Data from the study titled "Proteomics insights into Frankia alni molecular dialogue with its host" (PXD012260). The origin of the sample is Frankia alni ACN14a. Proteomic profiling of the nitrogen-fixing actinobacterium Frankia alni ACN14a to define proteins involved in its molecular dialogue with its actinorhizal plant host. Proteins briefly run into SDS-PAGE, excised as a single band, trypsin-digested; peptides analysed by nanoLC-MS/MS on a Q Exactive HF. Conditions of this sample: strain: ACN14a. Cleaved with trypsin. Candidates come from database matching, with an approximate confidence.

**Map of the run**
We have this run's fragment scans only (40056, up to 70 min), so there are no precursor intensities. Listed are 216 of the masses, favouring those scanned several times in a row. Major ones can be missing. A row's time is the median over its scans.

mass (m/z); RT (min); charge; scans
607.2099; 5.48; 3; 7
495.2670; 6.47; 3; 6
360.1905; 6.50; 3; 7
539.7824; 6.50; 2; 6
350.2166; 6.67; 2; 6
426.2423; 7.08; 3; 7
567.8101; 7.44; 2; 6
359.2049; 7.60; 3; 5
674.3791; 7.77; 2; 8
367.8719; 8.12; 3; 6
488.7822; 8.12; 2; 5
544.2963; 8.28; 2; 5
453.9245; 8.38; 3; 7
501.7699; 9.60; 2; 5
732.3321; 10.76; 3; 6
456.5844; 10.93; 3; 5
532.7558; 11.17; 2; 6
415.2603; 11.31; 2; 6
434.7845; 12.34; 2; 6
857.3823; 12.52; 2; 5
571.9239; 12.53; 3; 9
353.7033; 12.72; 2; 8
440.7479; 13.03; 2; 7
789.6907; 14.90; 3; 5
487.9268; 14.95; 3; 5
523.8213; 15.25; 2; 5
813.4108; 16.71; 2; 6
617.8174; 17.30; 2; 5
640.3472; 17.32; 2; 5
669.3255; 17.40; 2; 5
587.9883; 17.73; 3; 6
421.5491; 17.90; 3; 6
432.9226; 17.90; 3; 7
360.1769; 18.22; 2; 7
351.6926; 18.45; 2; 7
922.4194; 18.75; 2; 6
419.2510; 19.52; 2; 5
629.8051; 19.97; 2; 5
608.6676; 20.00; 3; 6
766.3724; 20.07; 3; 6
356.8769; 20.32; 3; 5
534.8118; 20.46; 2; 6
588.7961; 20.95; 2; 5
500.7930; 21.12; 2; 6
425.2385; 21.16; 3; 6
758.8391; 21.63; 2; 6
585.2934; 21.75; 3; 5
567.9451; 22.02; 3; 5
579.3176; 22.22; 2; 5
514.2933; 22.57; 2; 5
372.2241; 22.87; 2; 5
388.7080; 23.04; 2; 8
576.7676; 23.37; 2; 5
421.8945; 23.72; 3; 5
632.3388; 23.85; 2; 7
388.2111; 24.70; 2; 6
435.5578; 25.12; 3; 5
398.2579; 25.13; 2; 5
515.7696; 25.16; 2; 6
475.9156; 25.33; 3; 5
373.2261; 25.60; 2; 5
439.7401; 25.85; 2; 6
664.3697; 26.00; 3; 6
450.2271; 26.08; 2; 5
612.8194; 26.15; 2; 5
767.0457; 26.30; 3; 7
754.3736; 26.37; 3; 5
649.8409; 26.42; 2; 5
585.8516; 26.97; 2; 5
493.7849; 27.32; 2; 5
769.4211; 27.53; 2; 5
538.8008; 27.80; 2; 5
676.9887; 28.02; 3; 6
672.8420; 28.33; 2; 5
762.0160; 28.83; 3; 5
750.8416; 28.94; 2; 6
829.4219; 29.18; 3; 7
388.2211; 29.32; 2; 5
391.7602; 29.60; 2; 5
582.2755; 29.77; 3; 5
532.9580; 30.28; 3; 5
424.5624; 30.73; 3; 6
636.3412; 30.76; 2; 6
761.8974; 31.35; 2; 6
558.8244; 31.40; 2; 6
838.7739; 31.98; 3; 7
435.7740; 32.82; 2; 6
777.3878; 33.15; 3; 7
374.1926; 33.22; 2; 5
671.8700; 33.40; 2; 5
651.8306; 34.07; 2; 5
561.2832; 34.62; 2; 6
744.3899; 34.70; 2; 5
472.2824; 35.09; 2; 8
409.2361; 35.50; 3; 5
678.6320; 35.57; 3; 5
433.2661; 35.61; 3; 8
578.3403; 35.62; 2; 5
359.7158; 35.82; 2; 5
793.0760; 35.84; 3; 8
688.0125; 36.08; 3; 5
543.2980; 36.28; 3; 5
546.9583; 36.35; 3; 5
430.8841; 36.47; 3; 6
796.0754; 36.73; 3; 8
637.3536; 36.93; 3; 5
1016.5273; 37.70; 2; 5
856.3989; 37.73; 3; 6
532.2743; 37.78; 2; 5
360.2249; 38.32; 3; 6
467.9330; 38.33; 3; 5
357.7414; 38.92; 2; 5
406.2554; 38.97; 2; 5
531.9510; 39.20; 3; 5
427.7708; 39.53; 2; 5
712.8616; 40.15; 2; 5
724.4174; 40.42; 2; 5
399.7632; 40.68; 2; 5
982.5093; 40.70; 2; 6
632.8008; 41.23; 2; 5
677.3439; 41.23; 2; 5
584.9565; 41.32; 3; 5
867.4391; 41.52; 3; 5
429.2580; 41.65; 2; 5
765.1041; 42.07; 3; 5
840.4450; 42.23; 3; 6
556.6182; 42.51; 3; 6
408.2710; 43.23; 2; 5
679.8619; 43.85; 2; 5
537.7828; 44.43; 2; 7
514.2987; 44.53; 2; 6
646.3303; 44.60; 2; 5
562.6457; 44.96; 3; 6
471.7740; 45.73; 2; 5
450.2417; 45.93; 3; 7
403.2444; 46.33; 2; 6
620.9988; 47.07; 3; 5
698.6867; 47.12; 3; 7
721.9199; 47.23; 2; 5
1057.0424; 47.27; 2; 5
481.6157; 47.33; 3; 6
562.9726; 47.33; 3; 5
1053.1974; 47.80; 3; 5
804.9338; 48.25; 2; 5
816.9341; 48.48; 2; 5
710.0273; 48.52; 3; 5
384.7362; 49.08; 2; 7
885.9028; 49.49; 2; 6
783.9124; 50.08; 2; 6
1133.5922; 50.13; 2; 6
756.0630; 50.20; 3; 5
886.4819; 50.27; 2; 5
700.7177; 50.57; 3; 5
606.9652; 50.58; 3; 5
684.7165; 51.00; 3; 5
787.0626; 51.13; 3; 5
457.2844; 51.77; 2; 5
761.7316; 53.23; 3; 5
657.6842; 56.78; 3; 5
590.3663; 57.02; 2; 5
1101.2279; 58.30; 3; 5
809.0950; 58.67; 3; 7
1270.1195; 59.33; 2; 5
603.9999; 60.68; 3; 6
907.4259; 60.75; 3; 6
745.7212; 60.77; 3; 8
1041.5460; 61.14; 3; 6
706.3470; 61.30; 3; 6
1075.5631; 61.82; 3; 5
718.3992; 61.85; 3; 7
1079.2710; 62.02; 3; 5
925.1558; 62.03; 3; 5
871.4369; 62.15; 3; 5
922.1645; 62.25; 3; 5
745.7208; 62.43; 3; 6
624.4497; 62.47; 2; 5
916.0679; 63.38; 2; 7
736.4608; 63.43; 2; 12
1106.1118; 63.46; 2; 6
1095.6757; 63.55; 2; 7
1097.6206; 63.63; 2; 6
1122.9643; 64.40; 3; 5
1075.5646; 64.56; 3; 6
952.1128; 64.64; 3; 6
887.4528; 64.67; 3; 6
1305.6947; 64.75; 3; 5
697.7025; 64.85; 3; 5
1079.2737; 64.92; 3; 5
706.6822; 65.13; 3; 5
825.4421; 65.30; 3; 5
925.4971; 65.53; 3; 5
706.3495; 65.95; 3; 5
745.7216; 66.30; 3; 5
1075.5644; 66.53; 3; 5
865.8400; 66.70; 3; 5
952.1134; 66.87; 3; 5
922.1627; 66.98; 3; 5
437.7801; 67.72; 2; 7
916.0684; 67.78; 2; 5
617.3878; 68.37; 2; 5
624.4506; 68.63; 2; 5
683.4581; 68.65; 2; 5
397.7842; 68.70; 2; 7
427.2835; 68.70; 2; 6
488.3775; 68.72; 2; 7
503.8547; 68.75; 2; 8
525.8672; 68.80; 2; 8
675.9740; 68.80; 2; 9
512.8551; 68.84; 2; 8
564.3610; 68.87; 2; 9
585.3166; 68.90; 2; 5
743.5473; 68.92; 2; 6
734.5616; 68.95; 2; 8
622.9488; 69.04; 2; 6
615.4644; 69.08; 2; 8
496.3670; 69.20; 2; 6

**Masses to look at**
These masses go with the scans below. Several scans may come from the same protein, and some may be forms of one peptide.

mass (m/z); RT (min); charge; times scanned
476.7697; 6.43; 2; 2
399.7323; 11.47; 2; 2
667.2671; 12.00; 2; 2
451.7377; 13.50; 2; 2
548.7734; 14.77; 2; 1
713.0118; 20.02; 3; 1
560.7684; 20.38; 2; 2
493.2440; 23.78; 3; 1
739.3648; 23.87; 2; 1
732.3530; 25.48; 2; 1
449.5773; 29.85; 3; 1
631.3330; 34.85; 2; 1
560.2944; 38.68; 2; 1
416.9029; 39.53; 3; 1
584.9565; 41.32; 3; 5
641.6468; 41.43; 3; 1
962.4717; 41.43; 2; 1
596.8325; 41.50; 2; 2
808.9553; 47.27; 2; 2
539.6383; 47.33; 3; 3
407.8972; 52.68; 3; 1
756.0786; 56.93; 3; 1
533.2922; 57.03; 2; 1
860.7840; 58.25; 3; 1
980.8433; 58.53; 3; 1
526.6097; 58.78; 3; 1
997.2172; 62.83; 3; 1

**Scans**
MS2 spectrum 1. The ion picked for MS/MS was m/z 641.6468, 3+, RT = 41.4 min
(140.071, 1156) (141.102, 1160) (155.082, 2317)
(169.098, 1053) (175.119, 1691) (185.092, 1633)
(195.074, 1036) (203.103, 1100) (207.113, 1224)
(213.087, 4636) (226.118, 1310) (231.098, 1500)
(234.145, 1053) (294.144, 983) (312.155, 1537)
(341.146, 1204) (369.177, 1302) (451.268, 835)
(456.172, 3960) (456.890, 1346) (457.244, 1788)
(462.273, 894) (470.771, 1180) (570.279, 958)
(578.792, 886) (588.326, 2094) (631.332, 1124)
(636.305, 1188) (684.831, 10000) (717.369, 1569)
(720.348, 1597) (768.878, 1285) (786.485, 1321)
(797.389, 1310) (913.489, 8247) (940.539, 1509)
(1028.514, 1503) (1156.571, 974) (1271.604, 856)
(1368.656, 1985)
Best match: ETVGPAPDQDPVEHYLR, probability 0.99
Protein: Heptaprenyl diphosphate synthase component II (HEPPP synthase subunit 2) (FRAAL1046, Q0RRV4)
Assigned peaks: 141.102 PA-CO internal, 155.082 GP internal, 169.098 PA internal, 175.119 y1, 203.103 a2, 213.087 b2-H2O, 226.118 GPA internal, 231.098 b2, 312.155 b3-H2O, 341.146 PDQ internal, 369.177 b4-H2O, 451.268 y3, 456.172 PDQD internal, 457.244 y7 2+, 570.279 y9-NH3 2+, 578.792 y9 2+, 588.326 y4, 636.305 y10 2+, 684.831 y11 2+, 717.369 y5, 720.348 y12 2+, 768.878 y13 2+, 797.389 y14 2+, 913.489 y7, 1028.514 y8, 1156.571 y9, 1271.604 y10, 1368.656 y11

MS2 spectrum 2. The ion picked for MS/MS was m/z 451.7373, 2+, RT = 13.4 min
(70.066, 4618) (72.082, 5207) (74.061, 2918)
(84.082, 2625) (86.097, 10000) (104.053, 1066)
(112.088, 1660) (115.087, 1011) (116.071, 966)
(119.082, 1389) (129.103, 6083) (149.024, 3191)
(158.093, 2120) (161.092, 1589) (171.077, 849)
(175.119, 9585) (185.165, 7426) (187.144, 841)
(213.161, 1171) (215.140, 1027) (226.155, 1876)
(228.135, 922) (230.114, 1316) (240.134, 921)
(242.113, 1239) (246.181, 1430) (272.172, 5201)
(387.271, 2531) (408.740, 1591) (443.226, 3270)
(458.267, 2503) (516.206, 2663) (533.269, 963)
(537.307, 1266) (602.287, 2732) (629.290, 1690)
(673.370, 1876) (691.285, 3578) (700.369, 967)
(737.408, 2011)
Best match: RDEDLVR, probability 0.60; something else, probability 0.40
Assigned peaks: 72.082 immonium V, 86.097 immonium L/I, 112.088 immonium R-NH3, 158.093 y1-NH3, 175.119 y1, 387.271 y3, 443.226 parent-NH3 2+, 516.206 b4, 629.290 b5

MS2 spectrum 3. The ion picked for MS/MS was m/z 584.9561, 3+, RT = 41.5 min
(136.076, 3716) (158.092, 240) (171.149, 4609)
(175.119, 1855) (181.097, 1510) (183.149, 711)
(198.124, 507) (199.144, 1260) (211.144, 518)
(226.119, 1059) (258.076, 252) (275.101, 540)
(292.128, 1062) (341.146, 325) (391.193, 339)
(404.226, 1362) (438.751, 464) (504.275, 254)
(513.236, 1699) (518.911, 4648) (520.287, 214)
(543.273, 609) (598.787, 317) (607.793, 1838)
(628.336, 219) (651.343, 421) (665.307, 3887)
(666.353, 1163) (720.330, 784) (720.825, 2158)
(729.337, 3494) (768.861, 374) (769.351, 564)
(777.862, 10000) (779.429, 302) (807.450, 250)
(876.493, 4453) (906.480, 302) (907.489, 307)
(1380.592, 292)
Best match: VVPQDEYDRFISER, probability 0.99
Protein: Cytochrome c oxidase subunit 2 (cyoA, Q0RFI0)
Assigned peaks: 136.076 immonium Y, 158.092 y1-NH3, 171.149 a2, 175.119 y1, 198.124 PQ-CO internal, 199.144 b2, 226.119 PQ internal, 341.146 PQD internal, 391.193 y3, 404.226 y6 2+, 504.275 y4, 518.911 y12 3+, 543.273 y8 2+, 598.787 y9-H2O 2+, 607.793 y9 2+, 651.343 y5, 665.307 y10 2+, 720.330 y11-H2O 2+, 720.825 y11-NH3 2+, 729.337 y11 2+, 768.861 y12-H2O 2+, 769.351 y12-NH3 2+, 777.862 y12 2+, 807.450 y6

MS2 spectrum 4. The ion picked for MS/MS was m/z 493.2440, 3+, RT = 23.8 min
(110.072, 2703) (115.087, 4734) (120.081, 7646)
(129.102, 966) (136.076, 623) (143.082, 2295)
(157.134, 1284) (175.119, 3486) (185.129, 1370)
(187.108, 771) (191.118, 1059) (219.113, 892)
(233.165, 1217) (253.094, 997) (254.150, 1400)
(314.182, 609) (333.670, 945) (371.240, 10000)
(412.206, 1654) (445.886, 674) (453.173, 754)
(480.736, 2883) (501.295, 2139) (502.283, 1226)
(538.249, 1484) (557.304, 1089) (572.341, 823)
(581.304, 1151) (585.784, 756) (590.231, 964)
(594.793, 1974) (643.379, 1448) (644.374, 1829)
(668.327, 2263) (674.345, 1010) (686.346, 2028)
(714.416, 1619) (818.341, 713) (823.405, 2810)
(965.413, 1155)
Best match: AAFLDHHEADPVR, probability 0.99
Protein: Acetyltransferase (FRAAL2171, Q0RNR6)
Assigned peaks: 110.072 immonium H, 115.087 a2, 120.081 immonium F, 143.082 b2, 175.119 y1, 191.118 AF-CO internal, 219.113 AF internal, 253.094 DH internal, 371.240 y3, 412.206 y7 2+, 445.886 y11 3+, 453.173 HEAD internal, 480.736 y8 2+, 538.249 y9 2+, 557.304 y5, 585.784 y10-H2O 2+, 594.793 y10 2+, 668.327 y11 2+, 686.346 y6, 823.405 y7

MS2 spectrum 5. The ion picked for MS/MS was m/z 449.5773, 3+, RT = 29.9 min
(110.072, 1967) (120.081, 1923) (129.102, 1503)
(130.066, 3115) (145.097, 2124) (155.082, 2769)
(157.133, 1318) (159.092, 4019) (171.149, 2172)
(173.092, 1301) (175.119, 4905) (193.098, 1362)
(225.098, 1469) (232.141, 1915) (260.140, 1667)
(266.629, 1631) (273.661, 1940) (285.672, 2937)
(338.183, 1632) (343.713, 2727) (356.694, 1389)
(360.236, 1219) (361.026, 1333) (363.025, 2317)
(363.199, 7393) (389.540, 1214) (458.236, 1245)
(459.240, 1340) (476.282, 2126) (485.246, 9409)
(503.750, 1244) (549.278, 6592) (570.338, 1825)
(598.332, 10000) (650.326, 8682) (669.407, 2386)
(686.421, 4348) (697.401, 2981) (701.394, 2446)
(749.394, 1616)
Best match: ARQELVTWSTR, probability 0.99
Protein: Heptaprenyl diphosphate synthase component II (HEPPP synthase subunit 2) (FRAAL1046, Q0RRV4)
Assigned peaks: 159.092 immonium W, 175.119 y1, 266.629 y4-NH3 2+, 363.199 y3, 485.246 b4, 549.278 y4, 570.338 a5, 598.332 b5, 650.326 y5, 669.407 a6, 697.401 b6, 749.394 y6

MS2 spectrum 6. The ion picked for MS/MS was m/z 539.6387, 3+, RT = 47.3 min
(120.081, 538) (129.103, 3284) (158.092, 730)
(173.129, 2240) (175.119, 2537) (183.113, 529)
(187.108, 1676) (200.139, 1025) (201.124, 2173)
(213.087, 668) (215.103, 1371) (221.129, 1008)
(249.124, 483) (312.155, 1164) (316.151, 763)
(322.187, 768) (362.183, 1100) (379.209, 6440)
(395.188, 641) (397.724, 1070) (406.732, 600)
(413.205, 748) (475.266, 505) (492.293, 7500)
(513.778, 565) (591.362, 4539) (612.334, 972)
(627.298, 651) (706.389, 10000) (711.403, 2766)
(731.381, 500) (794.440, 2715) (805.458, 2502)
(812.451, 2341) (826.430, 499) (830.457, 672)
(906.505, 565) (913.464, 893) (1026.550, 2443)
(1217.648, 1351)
Best match: LSAKPDVTVDVIGFR, probability 0.99
Protein: Cytochrome c oxidase subunit 2 (cyoA, Q0RFI0)
Assigned peaks: 120.081 immonium F, 158.092 y1-NH3, 173.129 a2, 175.119 y1, 183.113 b2-H2O, 187.108 DV-CO internal, 200.139 AK internal, 201.124 b2, 213.087 PD internal, 215.103 DV internal, 312.155 PDV internal, 316.151 DVT internal, 322.187 y2, 362.183 y3-NH3, 379.209 y3, 397.724 b8-H2O 2+, 406.732 b8 2+, 413.205 PDVT internal, 475.266 y4-NH3, 492.293 y4, 513.778 b10 2+, 591.362 y5, 612.334 b6, 627.298 PDVTVD internal, 706.389 y6, 711.403 b7, 794.440 b8-H2O, 805.458 y7, 812.451 b8, 906.505 y8, 1026.550 b10, 1217.648 y11

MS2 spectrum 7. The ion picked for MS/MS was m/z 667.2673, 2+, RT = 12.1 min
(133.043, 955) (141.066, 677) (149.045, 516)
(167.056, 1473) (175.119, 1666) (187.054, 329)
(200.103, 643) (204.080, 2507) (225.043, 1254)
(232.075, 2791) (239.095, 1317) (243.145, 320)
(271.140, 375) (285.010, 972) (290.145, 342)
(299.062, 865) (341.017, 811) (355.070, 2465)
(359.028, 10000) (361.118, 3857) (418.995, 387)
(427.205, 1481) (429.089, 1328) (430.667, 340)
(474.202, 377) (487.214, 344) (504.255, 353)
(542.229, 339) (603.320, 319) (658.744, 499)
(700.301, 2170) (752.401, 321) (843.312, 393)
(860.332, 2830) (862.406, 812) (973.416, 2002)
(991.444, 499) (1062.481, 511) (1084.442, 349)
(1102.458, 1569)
Best match: C(cam)AELC(cam)GTDHDR, probability 0.99
Protein: Cytochrome c oxidase subunit 2 (cyoA, Q0RFI0)
Assigned peaks: 133.043 a1, 175.119 y1, 204.080 a2, 232.075 b2, 290.145 y2, 361.118 b3, 427.205 y3, 430.667 y7 2+, 474.202 b4, 487.214 y8 2+, 542.229 y4, 700.301 y6, 843.312 y7-NH3, 860.332 y7, 973.416 y8, 1084.442 y9-H2O, 1102.458 y9

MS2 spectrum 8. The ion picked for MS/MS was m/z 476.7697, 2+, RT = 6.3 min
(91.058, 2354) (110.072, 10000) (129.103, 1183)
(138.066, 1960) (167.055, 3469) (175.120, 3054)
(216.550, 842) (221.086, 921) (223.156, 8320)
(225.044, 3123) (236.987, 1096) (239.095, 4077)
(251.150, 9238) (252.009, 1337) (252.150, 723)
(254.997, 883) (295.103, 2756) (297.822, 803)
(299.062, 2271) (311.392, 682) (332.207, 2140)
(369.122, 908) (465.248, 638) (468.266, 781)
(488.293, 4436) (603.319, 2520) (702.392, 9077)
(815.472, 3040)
Best match: HLVDAGGKR, probability 0.99
Protein: Heptaprenyl diphosphate synthase component II (HEPPP synthase subunit 2) (FRAAL1046, Q0RRV4)
Assigned peaks: 110.072 immonium H, 175.120 y1, 223.156 a2, 251.150 b2, 332.207 b3-H2O, 465.248 b4, 468.266 parent-NH3 2+, 488.293 y5, 603.319 y6, 702.392 y7, 815.472 y8

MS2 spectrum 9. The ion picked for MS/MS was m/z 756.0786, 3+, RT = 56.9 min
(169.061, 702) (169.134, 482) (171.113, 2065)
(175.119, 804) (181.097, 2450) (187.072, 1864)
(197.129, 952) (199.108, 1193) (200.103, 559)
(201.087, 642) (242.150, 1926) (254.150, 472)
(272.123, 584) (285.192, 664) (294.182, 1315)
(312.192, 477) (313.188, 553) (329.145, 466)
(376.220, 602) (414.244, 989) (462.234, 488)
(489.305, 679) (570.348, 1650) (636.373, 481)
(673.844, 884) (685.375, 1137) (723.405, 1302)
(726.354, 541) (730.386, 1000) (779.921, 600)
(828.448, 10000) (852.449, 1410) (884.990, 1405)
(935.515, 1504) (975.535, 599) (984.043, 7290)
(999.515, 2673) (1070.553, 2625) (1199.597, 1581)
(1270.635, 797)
Best match: EGIPTLPVLYALQADDRPAAR, probability 0.99
Protein: Heptaprenyl diphosphate synthase component II (HEPPP synthase subunit 2) (FRAAL1046, Q0RRV4)
Assigned peaks: 169.061 b2-H2O, 169.134 PV-CO internal, 175.119 y1, 181.097 PT-H2O internal, 187.072 b2, 197.129 PV internal, 199.108 PT internal, 200.103 QA internal, 294.182 IPT-H2O internal, 312.192 IPT internal, 414.244 y4, 570.348 y5, 673.844 y12 2+, 685.375 y6, 730.386 y13 2+, 779.921 y14 2+, 828.448 y15 2+, 884.990 y16 2+, 935.515 y17 2+, 984.043 y18 2+
Likely interfering peptide: LGAAEAFESFLQTK (2+, m/z 756.39): 171.113 b2, 242.150 b3, 313.188 b4, 376.220 y3, 489.305 y4, 636.373 y5, 723.405 y6, 852.449 y7, 999.515 y8, 1070.553 y9, 1199.597 y10, 1270.635 y11

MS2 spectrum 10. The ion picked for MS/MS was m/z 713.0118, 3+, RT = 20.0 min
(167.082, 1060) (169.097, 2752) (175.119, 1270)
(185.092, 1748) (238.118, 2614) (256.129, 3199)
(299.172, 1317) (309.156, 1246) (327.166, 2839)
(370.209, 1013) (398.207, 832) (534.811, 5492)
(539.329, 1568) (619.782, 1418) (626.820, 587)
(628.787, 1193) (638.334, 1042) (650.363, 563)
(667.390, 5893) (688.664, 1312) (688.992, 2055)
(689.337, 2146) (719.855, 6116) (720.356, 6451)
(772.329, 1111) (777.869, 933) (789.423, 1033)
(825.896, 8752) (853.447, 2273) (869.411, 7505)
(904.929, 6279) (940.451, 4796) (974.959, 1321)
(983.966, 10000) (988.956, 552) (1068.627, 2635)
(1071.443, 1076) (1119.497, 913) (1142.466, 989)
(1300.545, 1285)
Best match: APSAASPDGERAGDADQPAPVR selected as M+2, probability 0.99
Protein: Acetyltransferase (FRAAL2171, Q0RNR6)
Assigned peaks: 167.082 PS-H2O internal, 169.097 b2, 175.119 y1, 185.092 PS internal, 238.118 b3-H2O, 256.129 b3, 299.172 a4, 309.156 b4-H2O, 327.166 b4, 370.209 a5, 398.207 b5, 539.329 y5, 626.820 y12 2+, 650.363 y6-NH3, 667.390 y6, 688.664 y21 3+, 688.992 y21 3+ iso1, 719.855 y14 2+, 720.356 y14 2+ iso1, 825.896 y16 2+, 853.447 y8, 869.411 y17 2+, 904.929 y18 2+, 940.451 y19 2+, 974.959 y20-H2O 2+, 983.966 y20 2+

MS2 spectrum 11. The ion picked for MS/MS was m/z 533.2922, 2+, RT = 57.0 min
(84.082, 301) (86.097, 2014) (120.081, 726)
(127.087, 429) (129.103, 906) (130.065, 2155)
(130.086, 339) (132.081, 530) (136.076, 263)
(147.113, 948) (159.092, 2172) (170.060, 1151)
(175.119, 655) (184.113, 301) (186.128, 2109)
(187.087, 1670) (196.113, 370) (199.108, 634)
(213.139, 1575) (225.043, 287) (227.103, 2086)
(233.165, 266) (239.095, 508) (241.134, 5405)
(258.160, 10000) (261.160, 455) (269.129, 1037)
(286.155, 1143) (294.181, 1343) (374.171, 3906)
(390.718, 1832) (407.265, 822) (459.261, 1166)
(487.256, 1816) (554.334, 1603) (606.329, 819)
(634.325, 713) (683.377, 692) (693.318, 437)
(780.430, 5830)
Best match: WVPEFLFK, probability 0.99
Protein: Cytochrome c oxidase subunit 2 (cyoA, Q0RFI0)
Assigned peaks: 84.082 immonium K-NH3, 86.097 immonium L/I, 120.081 immonium F, 129.103 y1-H2O, 130.086 y1-NH3, 147.113 y1, 159.092 immonium W, 199.108 PE-CO internal, 227.103 PE internal, 233.165 FL-CO internal, 258.160 a2, 261.160 FL internal, 286.155 b2, 294.181 y2, 374.171 PEF internal, 390.718 y6 2+, 407.265 y3, 487.256 PEFL internal, 554.334 y4, 634.325 PEFLF internal, 683.377 y5, 780.430 y6

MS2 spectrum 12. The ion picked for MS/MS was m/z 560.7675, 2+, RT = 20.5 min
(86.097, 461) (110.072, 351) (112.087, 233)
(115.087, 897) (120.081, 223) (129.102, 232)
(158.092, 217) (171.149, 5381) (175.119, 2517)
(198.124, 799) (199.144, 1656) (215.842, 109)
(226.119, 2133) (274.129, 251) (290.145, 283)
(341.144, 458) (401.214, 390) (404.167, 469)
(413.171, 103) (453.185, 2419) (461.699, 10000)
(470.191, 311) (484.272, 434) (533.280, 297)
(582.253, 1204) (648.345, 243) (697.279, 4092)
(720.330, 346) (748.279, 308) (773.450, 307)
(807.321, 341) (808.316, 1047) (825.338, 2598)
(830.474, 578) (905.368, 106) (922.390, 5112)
Relative to scan 3, this peptide measures about 632.33 Da lighter. Recurring here: scan 3's b2 and y1. Shifted by that mass, divided by the ion's charge: scan 3's y11 2+ to 413.171 (y6 2+ here), y12 2+ to 461.699 (y7 2+ here).
Best match: VVPQDEYDR, probability 0.99
Protein: Cytochrome c oxidase subunit 2 (cyoA, Q0RFI0)
Assigned peaks: 112.087 immonium R-NH3, 158.092 y1-NH3, 171.149 a2, 175.119 y1, 198.124 PQ-CO internal, 199.144 b2, 226.119 PQ internal, 290.145 y2, 341.144 PQD internal, 404.167 y6-H2O 2+, 413.171 y6 2+, 453.185 y7-NH3 2+, 461.699 y7 2+, 470.191 PQDE internal, 582.253 y4, 697.279 y5, 748.279 PQDEYD internal, 807.321 y6-H2O, 808.316 y6-NH3, 825.338 y6, 905.368 y7-NH3, 922.390 y7

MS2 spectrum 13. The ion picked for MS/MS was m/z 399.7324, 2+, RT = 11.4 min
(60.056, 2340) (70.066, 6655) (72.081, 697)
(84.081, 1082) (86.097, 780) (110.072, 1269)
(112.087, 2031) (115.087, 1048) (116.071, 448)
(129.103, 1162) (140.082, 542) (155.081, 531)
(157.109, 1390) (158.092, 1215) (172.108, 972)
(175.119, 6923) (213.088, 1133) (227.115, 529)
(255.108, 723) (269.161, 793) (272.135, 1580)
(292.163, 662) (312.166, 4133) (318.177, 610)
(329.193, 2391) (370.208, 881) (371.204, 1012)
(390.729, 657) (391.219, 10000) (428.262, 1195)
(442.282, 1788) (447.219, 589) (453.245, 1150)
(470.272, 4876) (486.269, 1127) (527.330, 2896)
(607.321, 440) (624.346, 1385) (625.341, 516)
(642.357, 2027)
Best match: RDVVPGR, probability 0.99
Protein: Cytochrome c oxidase subunit 2 (cyoA, Q0RFI0)
Assigned peaks: 70.066 immonium P, 72.081 immonium V, 112.087 immonium R-NH3, 155.081 PG internal, 157.109 y1-H2O, 158.092 y1-NH3, 175.119 y1, 255.108 b2-NH3, 272.135 b2, 312.166 y3-NH3, 329.193 y3, 371.204 b3, 390.729 parent-H2O 2+, 391.219 parent-NH3 2+, 428.262 y4, 453.245 b4-NH3, 470.272 b4, 527.330 y5, 607.321 b6-NH3, 624.346 b6, 642.357 y6

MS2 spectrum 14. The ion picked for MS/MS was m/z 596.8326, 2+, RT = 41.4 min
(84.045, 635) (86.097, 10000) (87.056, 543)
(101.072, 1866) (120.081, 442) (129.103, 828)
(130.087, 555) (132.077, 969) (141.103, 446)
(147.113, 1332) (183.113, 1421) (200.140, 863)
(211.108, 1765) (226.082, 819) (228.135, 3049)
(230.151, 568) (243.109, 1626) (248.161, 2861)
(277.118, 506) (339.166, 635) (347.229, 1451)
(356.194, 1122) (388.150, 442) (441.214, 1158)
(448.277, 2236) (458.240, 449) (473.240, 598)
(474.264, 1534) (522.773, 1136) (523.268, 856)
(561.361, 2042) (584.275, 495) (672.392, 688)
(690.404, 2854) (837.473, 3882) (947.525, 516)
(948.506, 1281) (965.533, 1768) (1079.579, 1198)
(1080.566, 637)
Best match: INQFELTVTK, probability 0.99
Protein: Cytochrome c oxidase subunit 2 (cyoA, Q0RFI0)
Assigned peaks: 84.045 immonium E-H2O, 86.097 immonium L/I, 87.056 immonium N, 101.072 immonium Q, 120.081 immonium F, 129.103 y1-H2O, 130.087 y1-NH3, 147.113 y1, 200.140 a2, 211.108 b2-NH3, 228.135 b2, 230.151 y2-H2O, 243.109 NQ internal, 248.161 y2, 277.118 FE internal, 339.166 b3-NH3, 347.229 y3, 356.194 b3, 448.277 y4, 474.264 y8-H2O 2+, 561.361 y5, 672.392 y6-H2O, 690.404 y6, 837.473 y7, 947.525 y8-H2O, 948.506 y8-NH3, 965.533 y8, 1079.579 y9

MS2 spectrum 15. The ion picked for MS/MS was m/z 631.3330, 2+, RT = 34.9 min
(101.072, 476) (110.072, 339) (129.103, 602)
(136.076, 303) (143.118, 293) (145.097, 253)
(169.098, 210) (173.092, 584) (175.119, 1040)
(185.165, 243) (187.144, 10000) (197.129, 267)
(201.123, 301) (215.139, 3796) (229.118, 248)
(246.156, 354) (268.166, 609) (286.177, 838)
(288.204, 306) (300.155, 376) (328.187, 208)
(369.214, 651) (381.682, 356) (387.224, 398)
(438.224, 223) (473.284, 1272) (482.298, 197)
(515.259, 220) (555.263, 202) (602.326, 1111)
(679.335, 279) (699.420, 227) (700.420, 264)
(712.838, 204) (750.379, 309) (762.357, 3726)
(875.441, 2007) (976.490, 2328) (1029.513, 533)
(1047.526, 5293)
Best match: TIATLC(cam)EGQIR, probability 0.99
Protein: Heptaprenyl diphosphate synthase component II (HEPPP synthase subunit 2) (FRAAL1046, Q0RRV4)
Assigned peaks: 101.072 immonium Q, 145.097 AT-CO internal, 173.092 AT internal, 175.119 y1, 187.144 a2, 197.129 b2-H2O, 215.139 b2, 268.166 b3-H2O, 286.177 b3, 288.204 y2, 369.214 b4-H2O, 381.682 y6 2+, 387.224 b4, 438.224 y7 2+, 473.284 y4, 482.298 b5-H2O, 515.259 y9-H2O 2+, 602.326 y5, 762.357 y6, 875.441 y7, 976.490 y8, 1029.513 y9-H2O, 1047.526 y9

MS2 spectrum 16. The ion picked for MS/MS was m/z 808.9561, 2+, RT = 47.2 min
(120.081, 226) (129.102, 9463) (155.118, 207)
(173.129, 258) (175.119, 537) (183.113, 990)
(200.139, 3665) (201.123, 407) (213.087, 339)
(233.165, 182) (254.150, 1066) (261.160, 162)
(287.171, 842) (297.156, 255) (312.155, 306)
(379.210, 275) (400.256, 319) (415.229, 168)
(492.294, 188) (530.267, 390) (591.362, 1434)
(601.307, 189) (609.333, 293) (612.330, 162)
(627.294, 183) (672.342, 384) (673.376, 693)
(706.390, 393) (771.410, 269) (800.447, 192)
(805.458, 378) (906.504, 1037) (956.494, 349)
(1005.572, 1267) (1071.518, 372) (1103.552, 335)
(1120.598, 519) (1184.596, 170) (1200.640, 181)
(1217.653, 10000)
Same neutral mass as scan 6, in a different charge state and at about the same time. Shared peaks include that scan's y1, y3, y4, y5, y6, y7, y8 and y11.
Best match: LSAKPDVTVDVIGFR, probability 0.99
Protein: Cytochrome c oxidase subunit 2 (cyoA, Q0RFI0)
Assigned peaks: 120.081 immonium F, 173.129 a2, 175.119 y1, 183.113 b2-H2O, 200.139 AK internal, 201.123 b2, 213.087 PD internal, 254.150 b3-H2O, 287.171 SAK internal, 312.155 PDV internal, 379.210 y3, 400.256 b4, 492.294 y4, 591.362 y5, 609.333 y11 2+, 612.330 b6, 627.294 PDVTVD internal, 673.376 y12 2+, 706.390 y6, 800.447 parent-NH3 2+, 805.458 y7, 906.504 y8, 1005.572 y9, 1120.598 y10, 1217.653 y11
Likely interfering peptide: FLTALDGGAVAAPGSGGR (2+, m/z 808.92): 261.160 b2, 530.267 y6, 601.307 y7, 672.342 y8, 771.410 y9, 956.494 y12, 1071.518 y13, 1184.596 y14

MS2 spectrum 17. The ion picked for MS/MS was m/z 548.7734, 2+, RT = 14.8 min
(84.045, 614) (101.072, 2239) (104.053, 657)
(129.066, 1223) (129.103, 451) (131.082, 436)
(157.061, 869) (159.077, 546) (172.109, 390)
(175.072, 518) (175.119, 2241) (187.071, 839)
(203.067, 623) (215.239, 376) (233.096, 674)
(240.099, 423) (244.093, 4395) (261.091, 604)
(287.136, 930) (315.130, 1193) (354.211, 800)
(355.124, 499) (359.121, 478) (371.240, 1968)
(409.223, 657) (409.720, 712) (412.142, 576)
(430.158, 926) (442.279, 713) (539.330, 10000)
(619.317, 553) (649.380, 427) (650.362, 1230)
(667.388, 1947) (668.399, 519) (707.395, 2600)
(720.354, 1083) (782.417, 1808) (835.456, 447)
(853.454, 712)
Best match: AGDADQPAPVR, probability 0.99
Protein: Acetyltransferase (FRAAL2171, Q0RNR6)
Assigned peaks: 84.045 immonium Q-NH3, 101.072 a2, 129.066 b2, 159.077 DA-CO internal, 175.119 y1, 187.071 DA internal, 244.093 b3, 287.136 a4, 315.130 b4, 354.211 y3-NH3, 359.121 GDAD internal, 371.240 y3, 412.142 b5-H2O, 430.158 b5, 442.279 y4, 539.330 y5, 650.362 y6-NH3, 667.388 y6, 782.417 y7, 853.454 y8

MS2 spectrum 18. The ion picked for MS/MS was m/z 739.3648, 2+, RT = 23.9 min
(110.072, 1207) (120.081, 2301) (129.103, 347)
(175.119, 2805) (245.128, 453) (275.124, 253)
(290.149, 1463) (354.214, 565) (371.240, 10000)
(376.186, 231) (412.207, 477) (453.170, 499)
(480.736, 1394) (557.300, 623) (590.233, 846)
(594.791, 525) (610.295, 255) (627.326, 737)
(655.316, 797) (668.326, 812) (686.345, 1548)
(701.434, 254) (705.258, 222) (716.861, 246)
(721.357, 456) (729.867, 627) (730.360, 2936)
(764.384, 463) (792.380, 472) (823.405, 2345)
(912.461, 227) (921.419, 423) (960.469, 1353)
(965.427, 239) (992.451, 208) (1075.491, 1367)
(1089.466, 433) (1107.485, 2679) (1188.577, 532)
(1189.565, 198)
The same neutral mass as scan 4, at another charge and at about the same time. Shared peaks include scan 4's y3, y5, y6, y7, y7 2+, y8 2+, y10 2+ and y11 2+.
Best match: AAFLDHHEADPVR, probability 0.99
Protein: Acetyltransferase (FRAAL2171, Q0RNR6)
Assigned peaks: 110.072 immonium H, 120.081 immonium F, 175.119 y1, 275.124 HH internal, 290.149 b3, 354.214 y3-NH3, 371.240 y3, 376.186 FLD internal, 412.207 y7 2+, 453.170 HEAD internal, 480.736 y8 2+, 557.300 y5, 594.791 y10 2+, 627.326 a6, 655.316 b6, 668.326 y11 2+, 686.345 y6, 730.360 parent-H2O 2+, 764.384 a7, 792.380 b7, 823.405 y7, 921.419 b8, 960.469 y8, 992.451 b9, 1075.491 y9, 1089.466 b10-H2O, 1107.485 b10, 1188.577 y10

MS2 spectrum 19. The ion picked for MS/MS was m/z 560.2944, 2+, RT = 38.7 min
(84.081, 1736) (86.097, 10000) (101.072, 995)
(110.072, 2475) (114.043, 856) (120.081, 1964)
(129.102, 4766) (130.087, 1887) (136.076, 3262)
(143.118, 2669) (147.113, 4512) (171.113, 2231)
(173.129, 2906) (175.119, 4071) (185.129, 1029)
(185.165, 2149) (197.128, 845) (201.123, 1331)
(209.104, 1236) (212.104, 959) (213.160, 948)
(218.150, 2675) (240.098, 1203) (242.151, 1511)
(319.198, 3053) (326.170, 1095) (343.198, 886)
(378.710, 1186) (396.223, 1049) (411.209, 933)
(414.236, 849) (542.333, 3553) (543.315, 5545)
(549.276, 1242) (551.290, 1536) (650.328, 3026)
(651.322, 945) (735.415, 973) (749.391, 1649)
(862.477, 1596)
Relative to scan 5, this peptide measures about 227.14 Da lighter. Shared peaks include scan 5's y1, y4, y5 and y6.
Best match: QELVTWSTR, probability 0.99
Protein: Heptaprenyl diphosphate synthase component II (HEPPP synthase subunit 2) (FRAAL1046, Q0RRV4)
Assigned peaks: 86.097 immonium L/I, 101.072 a1, 175.119 y1, 240.098 b2-H2O, 343.198 a3, 549.276 y4, 551.290 parent-H2O 2+, 650.328 y5, 749.391 y6, 862.477 y7

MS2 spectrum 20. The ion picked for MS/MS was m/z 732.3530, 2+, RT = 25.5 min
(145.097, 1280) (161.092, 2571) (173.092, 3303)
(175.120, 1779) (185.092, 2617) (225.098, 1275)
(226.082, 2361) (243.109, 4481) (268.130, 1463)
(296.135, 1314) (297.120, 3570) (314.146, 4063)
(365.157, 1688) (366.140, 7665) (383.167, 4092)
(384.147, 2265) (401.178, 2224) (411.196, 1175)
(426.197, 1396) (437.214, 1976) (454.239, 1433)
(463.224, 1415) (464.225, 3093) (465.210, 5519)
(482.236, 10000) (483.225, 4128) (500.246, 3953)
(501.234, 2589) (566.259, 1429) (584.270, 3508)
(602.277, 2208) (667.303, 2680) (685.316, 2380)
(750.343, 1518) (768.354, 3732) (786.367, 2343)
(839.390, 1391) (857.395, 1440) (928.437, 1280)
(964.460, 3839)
Best match: QNASVPSTSAGTTTAA, probability 0.90
Protein: Cytochrome c oxidase subunit 2 (cyoA, Q0RFI0)
Assigned peaks: 145.097 TA-CO internal, 161.092 y2, 173.092 TA internal, 185.092 PS internal, 225.098 b2-H2O, 226.082 b2-NH3, 243.109 b2, 296.135 b3-H2O, 297.120 b3-NH3, 314.146 b3, 383.167 b4-H2O, 384.147 b4-NH3, 401.178 b4, 482.236 b5-H2O, 500.246 b5, 501.234 PSTSAG internal, 667.303 b7-NH3, 768.354 b8-NH3, 964.460 y11

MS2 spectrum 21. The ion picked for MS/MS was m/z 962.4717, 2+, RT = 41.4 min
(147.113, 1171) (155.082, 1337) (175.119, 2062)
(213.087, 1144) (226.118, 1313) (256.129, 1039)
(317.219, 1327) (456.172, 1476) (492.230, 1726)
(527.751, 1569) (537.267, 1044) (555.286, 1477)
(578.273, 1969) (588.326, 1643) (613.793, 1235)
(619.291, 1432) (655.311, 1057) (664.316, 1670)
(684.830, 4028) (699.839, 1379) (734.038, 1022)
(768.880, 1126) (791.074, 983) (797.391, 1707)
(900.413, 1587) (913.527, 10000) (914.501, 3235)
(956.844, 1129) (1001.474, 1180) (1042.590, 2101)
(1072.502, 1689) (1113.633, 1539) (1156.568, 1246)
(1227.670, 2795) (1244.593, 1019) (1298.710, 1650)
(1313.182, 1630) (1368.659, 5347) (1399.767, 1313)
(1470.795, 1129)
Best match: ETVGPAPDQDPVEHYLR selected as M+1, probability 0.90
Protein: Heptaprenyl diphosphate synthase component II (HEPPP synthase subunit 2) (FRAAL1046, Q0RRV4)
Assigned peaks: 175.119 y1, 213.087 b2-H2O, 226.118 GPA internal, 456.172 PDQD internal, 537.267 b6-H2O, 555.286 b6, 588.326 y4, 684.830 y11 2+, 768.880 y13 2+, 797.391 y14 2+, 1156.568 y9, 1368.659 y11

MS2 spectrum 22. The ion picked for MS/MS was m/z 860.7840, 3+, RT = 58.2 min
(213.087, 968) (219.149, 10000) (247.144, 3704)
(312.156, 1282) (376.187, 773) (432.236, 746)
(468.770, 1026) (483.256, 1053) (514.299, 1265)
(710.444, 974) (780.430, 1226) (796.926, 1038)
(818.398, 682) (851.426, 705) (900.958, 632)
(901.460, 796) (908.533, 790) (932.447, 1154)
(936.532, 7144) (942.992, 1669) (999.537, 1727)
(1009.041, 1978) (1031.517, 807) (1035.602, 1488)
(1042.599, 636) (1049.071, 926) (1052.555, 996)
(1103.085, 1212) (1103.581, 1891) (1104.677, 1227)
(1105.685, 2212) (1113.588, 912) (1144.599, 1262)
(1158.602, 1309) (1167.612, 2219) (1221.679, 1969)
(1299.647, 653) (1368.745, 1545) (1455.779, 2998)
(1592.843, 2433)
Best match: FVETSPDVIHSFWVPEFLFKR, probability 0.99
Protein: Cytochrome c oxidase subunit 2 (cyoA, Q0RFI0)
Assigned peaks: 213.087 PD internal, 219.149 a2, 247.144 b2, 312.156 PDV internal, 376.187 b3, 468.770 y7 2+, 710.444 y5, 796.926 y12 2+, 936.532 y7, 1009.041 y16 2+, 1035.602 y8, 1052.555 y17 2+, 1103.085 y18 2+, 1103.581 y18 2+ iso1, 1158.602 y19-H2O 2+, 1167.612 y19 2+, 1221.679 y9, 1368.745 y10, 1455.779 y11, 1592.843 y12

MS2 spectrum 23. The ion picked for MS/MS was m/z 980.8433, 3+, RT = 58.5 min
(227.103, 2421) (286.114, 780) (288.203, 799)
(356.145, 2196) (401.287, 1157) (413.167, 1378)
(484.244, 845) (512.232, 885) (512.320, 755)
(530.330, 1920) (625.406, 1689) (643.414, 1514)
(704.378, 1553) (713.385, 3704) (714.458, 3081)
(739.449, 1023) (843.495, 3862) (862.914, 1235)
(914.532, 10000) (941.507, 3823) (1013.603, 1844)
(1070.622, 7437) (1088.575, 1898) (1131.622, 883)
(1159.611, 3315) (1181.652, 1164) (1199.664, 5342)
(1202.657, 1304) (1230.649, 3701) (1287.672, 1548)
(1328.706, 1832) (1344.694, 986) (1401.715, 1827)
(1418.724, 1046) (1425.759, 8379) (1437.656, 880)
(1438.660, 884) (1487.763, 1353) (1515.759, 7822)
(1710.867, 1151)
Best match: LRELINSDFAAGGGNPEEGVAEAIELLR, probability 0.99
Protein: Heptaprenyl diphosphate synthase component II (HEPPP synthase subunit 2) (FRAAL1046, Q0RRV4)
Assigned peaks: 227.103 PE internal, 286.114 GGGN internal, 288.203 y2, 356.145 PEE internal, 401.287 y3, 413.167 PEEG internal, 512.232 PEEGV internal, 512.320 b4, 530.330 y4, 625.406 b5, 643.414 y5, 704.378 y13-H2O 2+, 713.385 y13 2+, 714.458 y6, 739.449 b6, 843.495 y7, 862.914 b17-NH3 2+, 914.532 y8, 941.507 b8, 1013.603 y9, 1070.622 y10, 1088.575 b9, 1131.622 a10, 1159.611 b10, 1181.652 y11-H2O, 1199.664 y11, 1202.657 a11, 1230.649 b11, 1287.672 b12, 1328.706 y12, 1344.694 b13, 1401.715 b14, 1425.759 y13, 1487.763 a15, 1515.759 b15, 1710.867 y17

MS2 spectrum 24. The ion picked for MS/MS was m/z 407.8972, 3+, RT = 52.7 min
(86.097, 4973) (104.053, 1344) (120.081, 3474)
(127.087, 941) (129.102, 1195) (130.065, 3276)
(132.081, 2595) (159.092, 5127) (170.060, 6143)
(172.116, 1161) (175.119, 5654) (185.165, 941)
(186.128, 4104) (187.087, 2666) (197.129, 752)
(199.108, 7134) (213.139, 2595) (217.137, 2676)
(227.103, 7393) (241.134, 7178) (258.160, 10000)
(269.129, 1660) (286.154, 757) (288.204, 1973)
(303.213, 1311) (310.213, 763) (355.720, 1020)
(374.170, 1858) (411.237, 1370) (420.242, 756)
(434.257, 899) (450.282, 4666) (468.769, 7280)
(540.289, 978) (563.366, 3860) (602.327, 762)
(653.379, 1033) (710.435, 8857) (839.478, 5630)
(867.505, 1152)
Compared with scan 11, the neutral mass is about 156.10 Da heavier. The peaks in common include scan 11's b2. Moved by the same mass: that scan's y1 to 303.213 (y2 here), y2 to 450.282 (y3 here), y3 to 563.366 (y4 here), y4 to 710.435 (y5 here), y5 to 839.478 (y6 here).
Best match: WVPEFLFKR, probability 0.99
Protein: Cytochrome c oxidase subunit 2 (cyoA, Q0RFI0)
Assigned peaks: 86.097 immonium L/I, 120.081 immonium F, 159.092 immonium W, 175.119 y1, 197.129 VP internal, 199.108 PE-CO internal, 227.103 PE internal, 258.160 a2, 286.154 b2, 303.213 y2, 355.720 y5 2+, 374.170 PEF internal, 411.237 y6-H2O 2+, 420.242 y6 2+, 450.282 y3, 468.769 y7 2+, 563.366 y4, 710.435 y5, 839.478 y6

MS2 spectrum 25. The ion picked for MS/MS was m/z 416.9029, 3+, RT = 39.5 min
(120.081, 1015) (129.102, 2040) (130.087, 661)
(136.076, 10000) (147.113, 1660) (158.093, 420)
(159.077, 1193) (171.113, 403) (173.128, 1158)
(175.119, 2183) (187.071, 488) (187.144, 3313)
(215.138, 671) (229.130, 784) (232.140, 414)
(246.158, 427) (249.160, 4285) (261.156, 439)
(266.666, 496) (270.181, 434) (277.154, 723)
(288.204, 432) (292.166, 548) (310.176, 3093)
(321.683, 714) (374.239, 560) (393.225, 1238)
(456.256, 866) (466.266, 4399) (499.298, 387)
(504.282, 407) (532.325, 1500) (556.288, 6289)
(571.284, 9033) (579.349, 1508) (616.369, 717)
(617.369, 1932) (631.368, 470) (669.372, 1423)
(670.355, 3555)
Best match: ARLDDVIGVYK, probability 0.99
Protein: Acetyltransferase (FRAAL2171, Q0RNR6)
Assigned peaks: 129.102 y1-H2O, 130.087 y1-NH3, 136.076 immonium Y, 147.113 y1, 171.113 IG internal, 270.181 VIG internal, 292.166 y2-H2O, 310.176 y2, 393.225 y10 3+, 456.256 b4, 466.266 y4, 571.284 b5, 579.349 y5, 670.355 b6

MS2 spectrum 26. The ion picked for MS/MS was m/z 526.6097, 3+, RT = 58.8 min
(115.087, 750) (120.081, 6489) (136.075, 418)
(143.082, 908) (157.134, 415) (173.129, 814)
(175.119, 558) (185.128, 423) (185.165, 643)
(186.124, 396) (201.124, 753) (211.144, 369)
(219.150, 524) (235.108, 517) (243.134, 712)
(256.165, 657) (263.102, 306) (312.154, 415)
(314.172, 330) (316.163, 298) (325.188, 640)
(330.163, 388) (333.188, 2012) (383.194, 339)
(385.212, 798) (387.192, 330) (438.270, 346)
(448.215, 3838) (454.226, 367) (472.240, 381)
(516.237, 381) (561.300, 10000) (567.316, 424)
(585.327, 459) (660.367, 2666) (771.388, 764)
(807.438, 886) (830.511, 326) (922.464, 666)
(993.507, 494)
Best match: AALESLADFVIDRTG, probability 0.99
Protein: Heptaprenyl diphosphate synthase component II (HEPPP synthase subunit 2) (FRAAL1046, Q0RRV4)
Assigned peaks: 115.087 a2, 120.081 immonium F, 143.082 b2, 157.134 AL-CO internal, 173.129 SL-CO internal, 185.128 AL internal, 201.124 SL internal, 235.108 DF-CO internal, 243.134 LE internal, 256.165 b3, 263.102 DF internal, 312.154 LES-H2O internal, 314.172 ALE internal, 316.163 y3-NH3, 330.163 LES internal, 333.188 y3, 385.212 b4, 448.215 y4, 454.226 b5-H2O, 472.240 b5, 561.300 y5, 567.316 b6-H2O, 585.327 b6, 660.367 y6, 771.388 b8, 807.438 y7, 922.464 y8, 993.507 y9

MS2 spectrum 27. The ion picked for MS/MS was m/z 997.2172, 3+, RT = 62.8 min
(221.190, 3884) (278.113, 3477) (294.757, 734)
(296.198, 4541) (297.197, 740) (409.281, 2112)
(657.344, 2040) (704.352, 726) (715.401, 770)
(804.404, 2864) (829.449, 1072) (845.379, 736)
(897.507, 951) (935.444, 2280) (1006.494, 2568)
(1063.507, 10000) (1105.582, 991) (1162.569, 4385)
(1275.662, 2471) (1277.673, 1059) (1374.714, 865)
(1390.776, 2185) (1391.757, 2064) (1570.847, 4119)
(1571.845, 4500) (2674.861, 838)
Best match: YNLPVEILYTVIPVVIVGAMFFYTAR selected as M+1, probability 0.90
Protein: Cytochrome c oxidase subunit 2 (cyoA, Q0RFI0)
Assigned peaks: 278.113 b2, 296.198 PVV internal, 409.281 VIPV internal, 657.344 y5, 715.401 PVEILY internal, 804.404 y6, 829.449 b7, 935.444 y7, 1006.494 y8, 1063.507 y9, 1105.582 b9, 1162.569 y10, 1275.662 y11, 1374.714 y12, 1570.847 y14, 1571.845 y14 iso1

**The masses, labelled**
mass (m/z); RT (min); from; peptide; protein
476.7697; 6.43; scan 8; HLVDAGGKR; Heptaprenyl diphosphate synthase component II (HEPPP synthase subunit 2) (Q0RRV4)
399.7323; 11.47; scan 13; RDVVPGR; cyoA
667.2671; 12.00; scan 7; C(cam)AELC(cam)GTDHDR; cyoA
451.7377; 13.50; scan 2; RDEDLVR (uncertain); -
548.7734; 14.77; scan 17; AGDADQPAPVR; Acetyltransferase (Q0RNR6)
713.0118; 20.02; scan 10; APSAASPDGERAGDADQPAPVR selected as M+2; Acetyltransferase (Q0RNR6)
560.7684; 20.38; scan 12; VVPQDEYDR; cyoA
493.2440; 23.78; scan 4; AAFLDHHEADPVR; Acetyltransferase (Q0RNR6)
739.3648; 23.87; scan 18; AAFLDHHEADPVR; Acetyltransferase (Q0RNR6)
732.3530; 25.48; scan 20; QNASVPSTSAGTTTAA; cyoA
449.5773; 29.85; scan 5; ARQELVTWSTR; Heptaprenyl diphosphate synthase component II (HEPPP synthase subunit 2) (Q0RRV4)
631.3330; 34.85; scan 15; TIATLC(cam)EGQIR; Heptaprenyl diphosphate synthase component II (HEPPP synthase subunit 2) (Q0RRV4)
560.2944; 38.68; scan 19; QELVTWSTR; Heptaprenyl diphosphate synthase component II (HEPPP synthase subunit 2) (Q0RRV4)
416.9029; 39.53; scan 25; ARLDDVIGVYK; Acetyltransferase (Q0RNR6)
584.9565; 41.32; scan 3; VVPQDEYDRFISER; cyoA
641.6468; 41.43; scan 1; ETVGPAPDQDPVEHYLR; Heptaprenyl diphosphate synthase component II (HEPPP synthase subunit 2) (Q0RRV4)
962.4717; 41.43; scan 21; ETVGPAPDQDPVEHYLR selected as M+1; Heptaprenyl diphosphate synthase component II (HEPPP synthase subunit 2) (Q0RRV4)
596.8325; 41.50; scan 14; INQFELTVTK; cyoA
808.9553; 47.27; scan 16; LSAKPDVTVDVIGFR; cyoA
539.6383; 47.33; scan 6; LSAKPDVTVDVIGFR; cyoA
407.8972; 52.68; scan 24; WVPEFLFKR; cyoA
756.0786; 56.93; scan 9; EGIPTLPVLYALQADDRPAAR; Heptaprenyl diphosphate synthase component II (HEPPP synthase subunit 2) (Q0RRV4)
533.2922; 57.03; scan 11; WVPEFLFK; cyoA
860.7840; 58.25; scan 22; FVETSPDVIHSFWVPEFLFKR; cyoA
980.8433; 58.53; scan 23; LRELINSDFAAGGGNPEEGVAEAIELLR; Heptaprenyl diphosphate synthase component II (HEPPP synthase subunit 2) (Q0RRV4)
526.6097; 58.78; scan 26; AALESLADFVIDRTG; Heptaprenyl diphosphate synthase component II (HEPPP synthase subunit 2) (Q0RRV4)
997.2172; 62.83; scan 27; YNLPVEILYTVIPVVIVGAMFFYTAR selected as M+1; cyoA

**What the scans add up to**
- Scans 1, 5, 8, 9, 15, 19, 21, 23 and 26: 8 peptides of Heptaprenyl diphosphate synthase component II (HEPPP synthase subunit 2) (FRAAL1046, Q0RRV4). These scans cover residues 7-15, 106-133, 201-249, 257-267 and 282-296 of its 296 residues.
- Scans 3, 6, 7, 11, 12, 13, 14, 16, 20, 22, 24 and 27: 11 peptides of Cytochrome c oxidase subunit 2 (cyoA, Q0RFI0). These scans cover residues 81-106, 114-128, 170-206, 214-224 and 231-260 of its 272 residues.
- Scans 4, 10, 17, 18 and 25: 4 peptides of Acetyltransferase (FRAAL2171, Q0RNR6). These scans cover residues 11-34 and 182-203 of its 203 residues.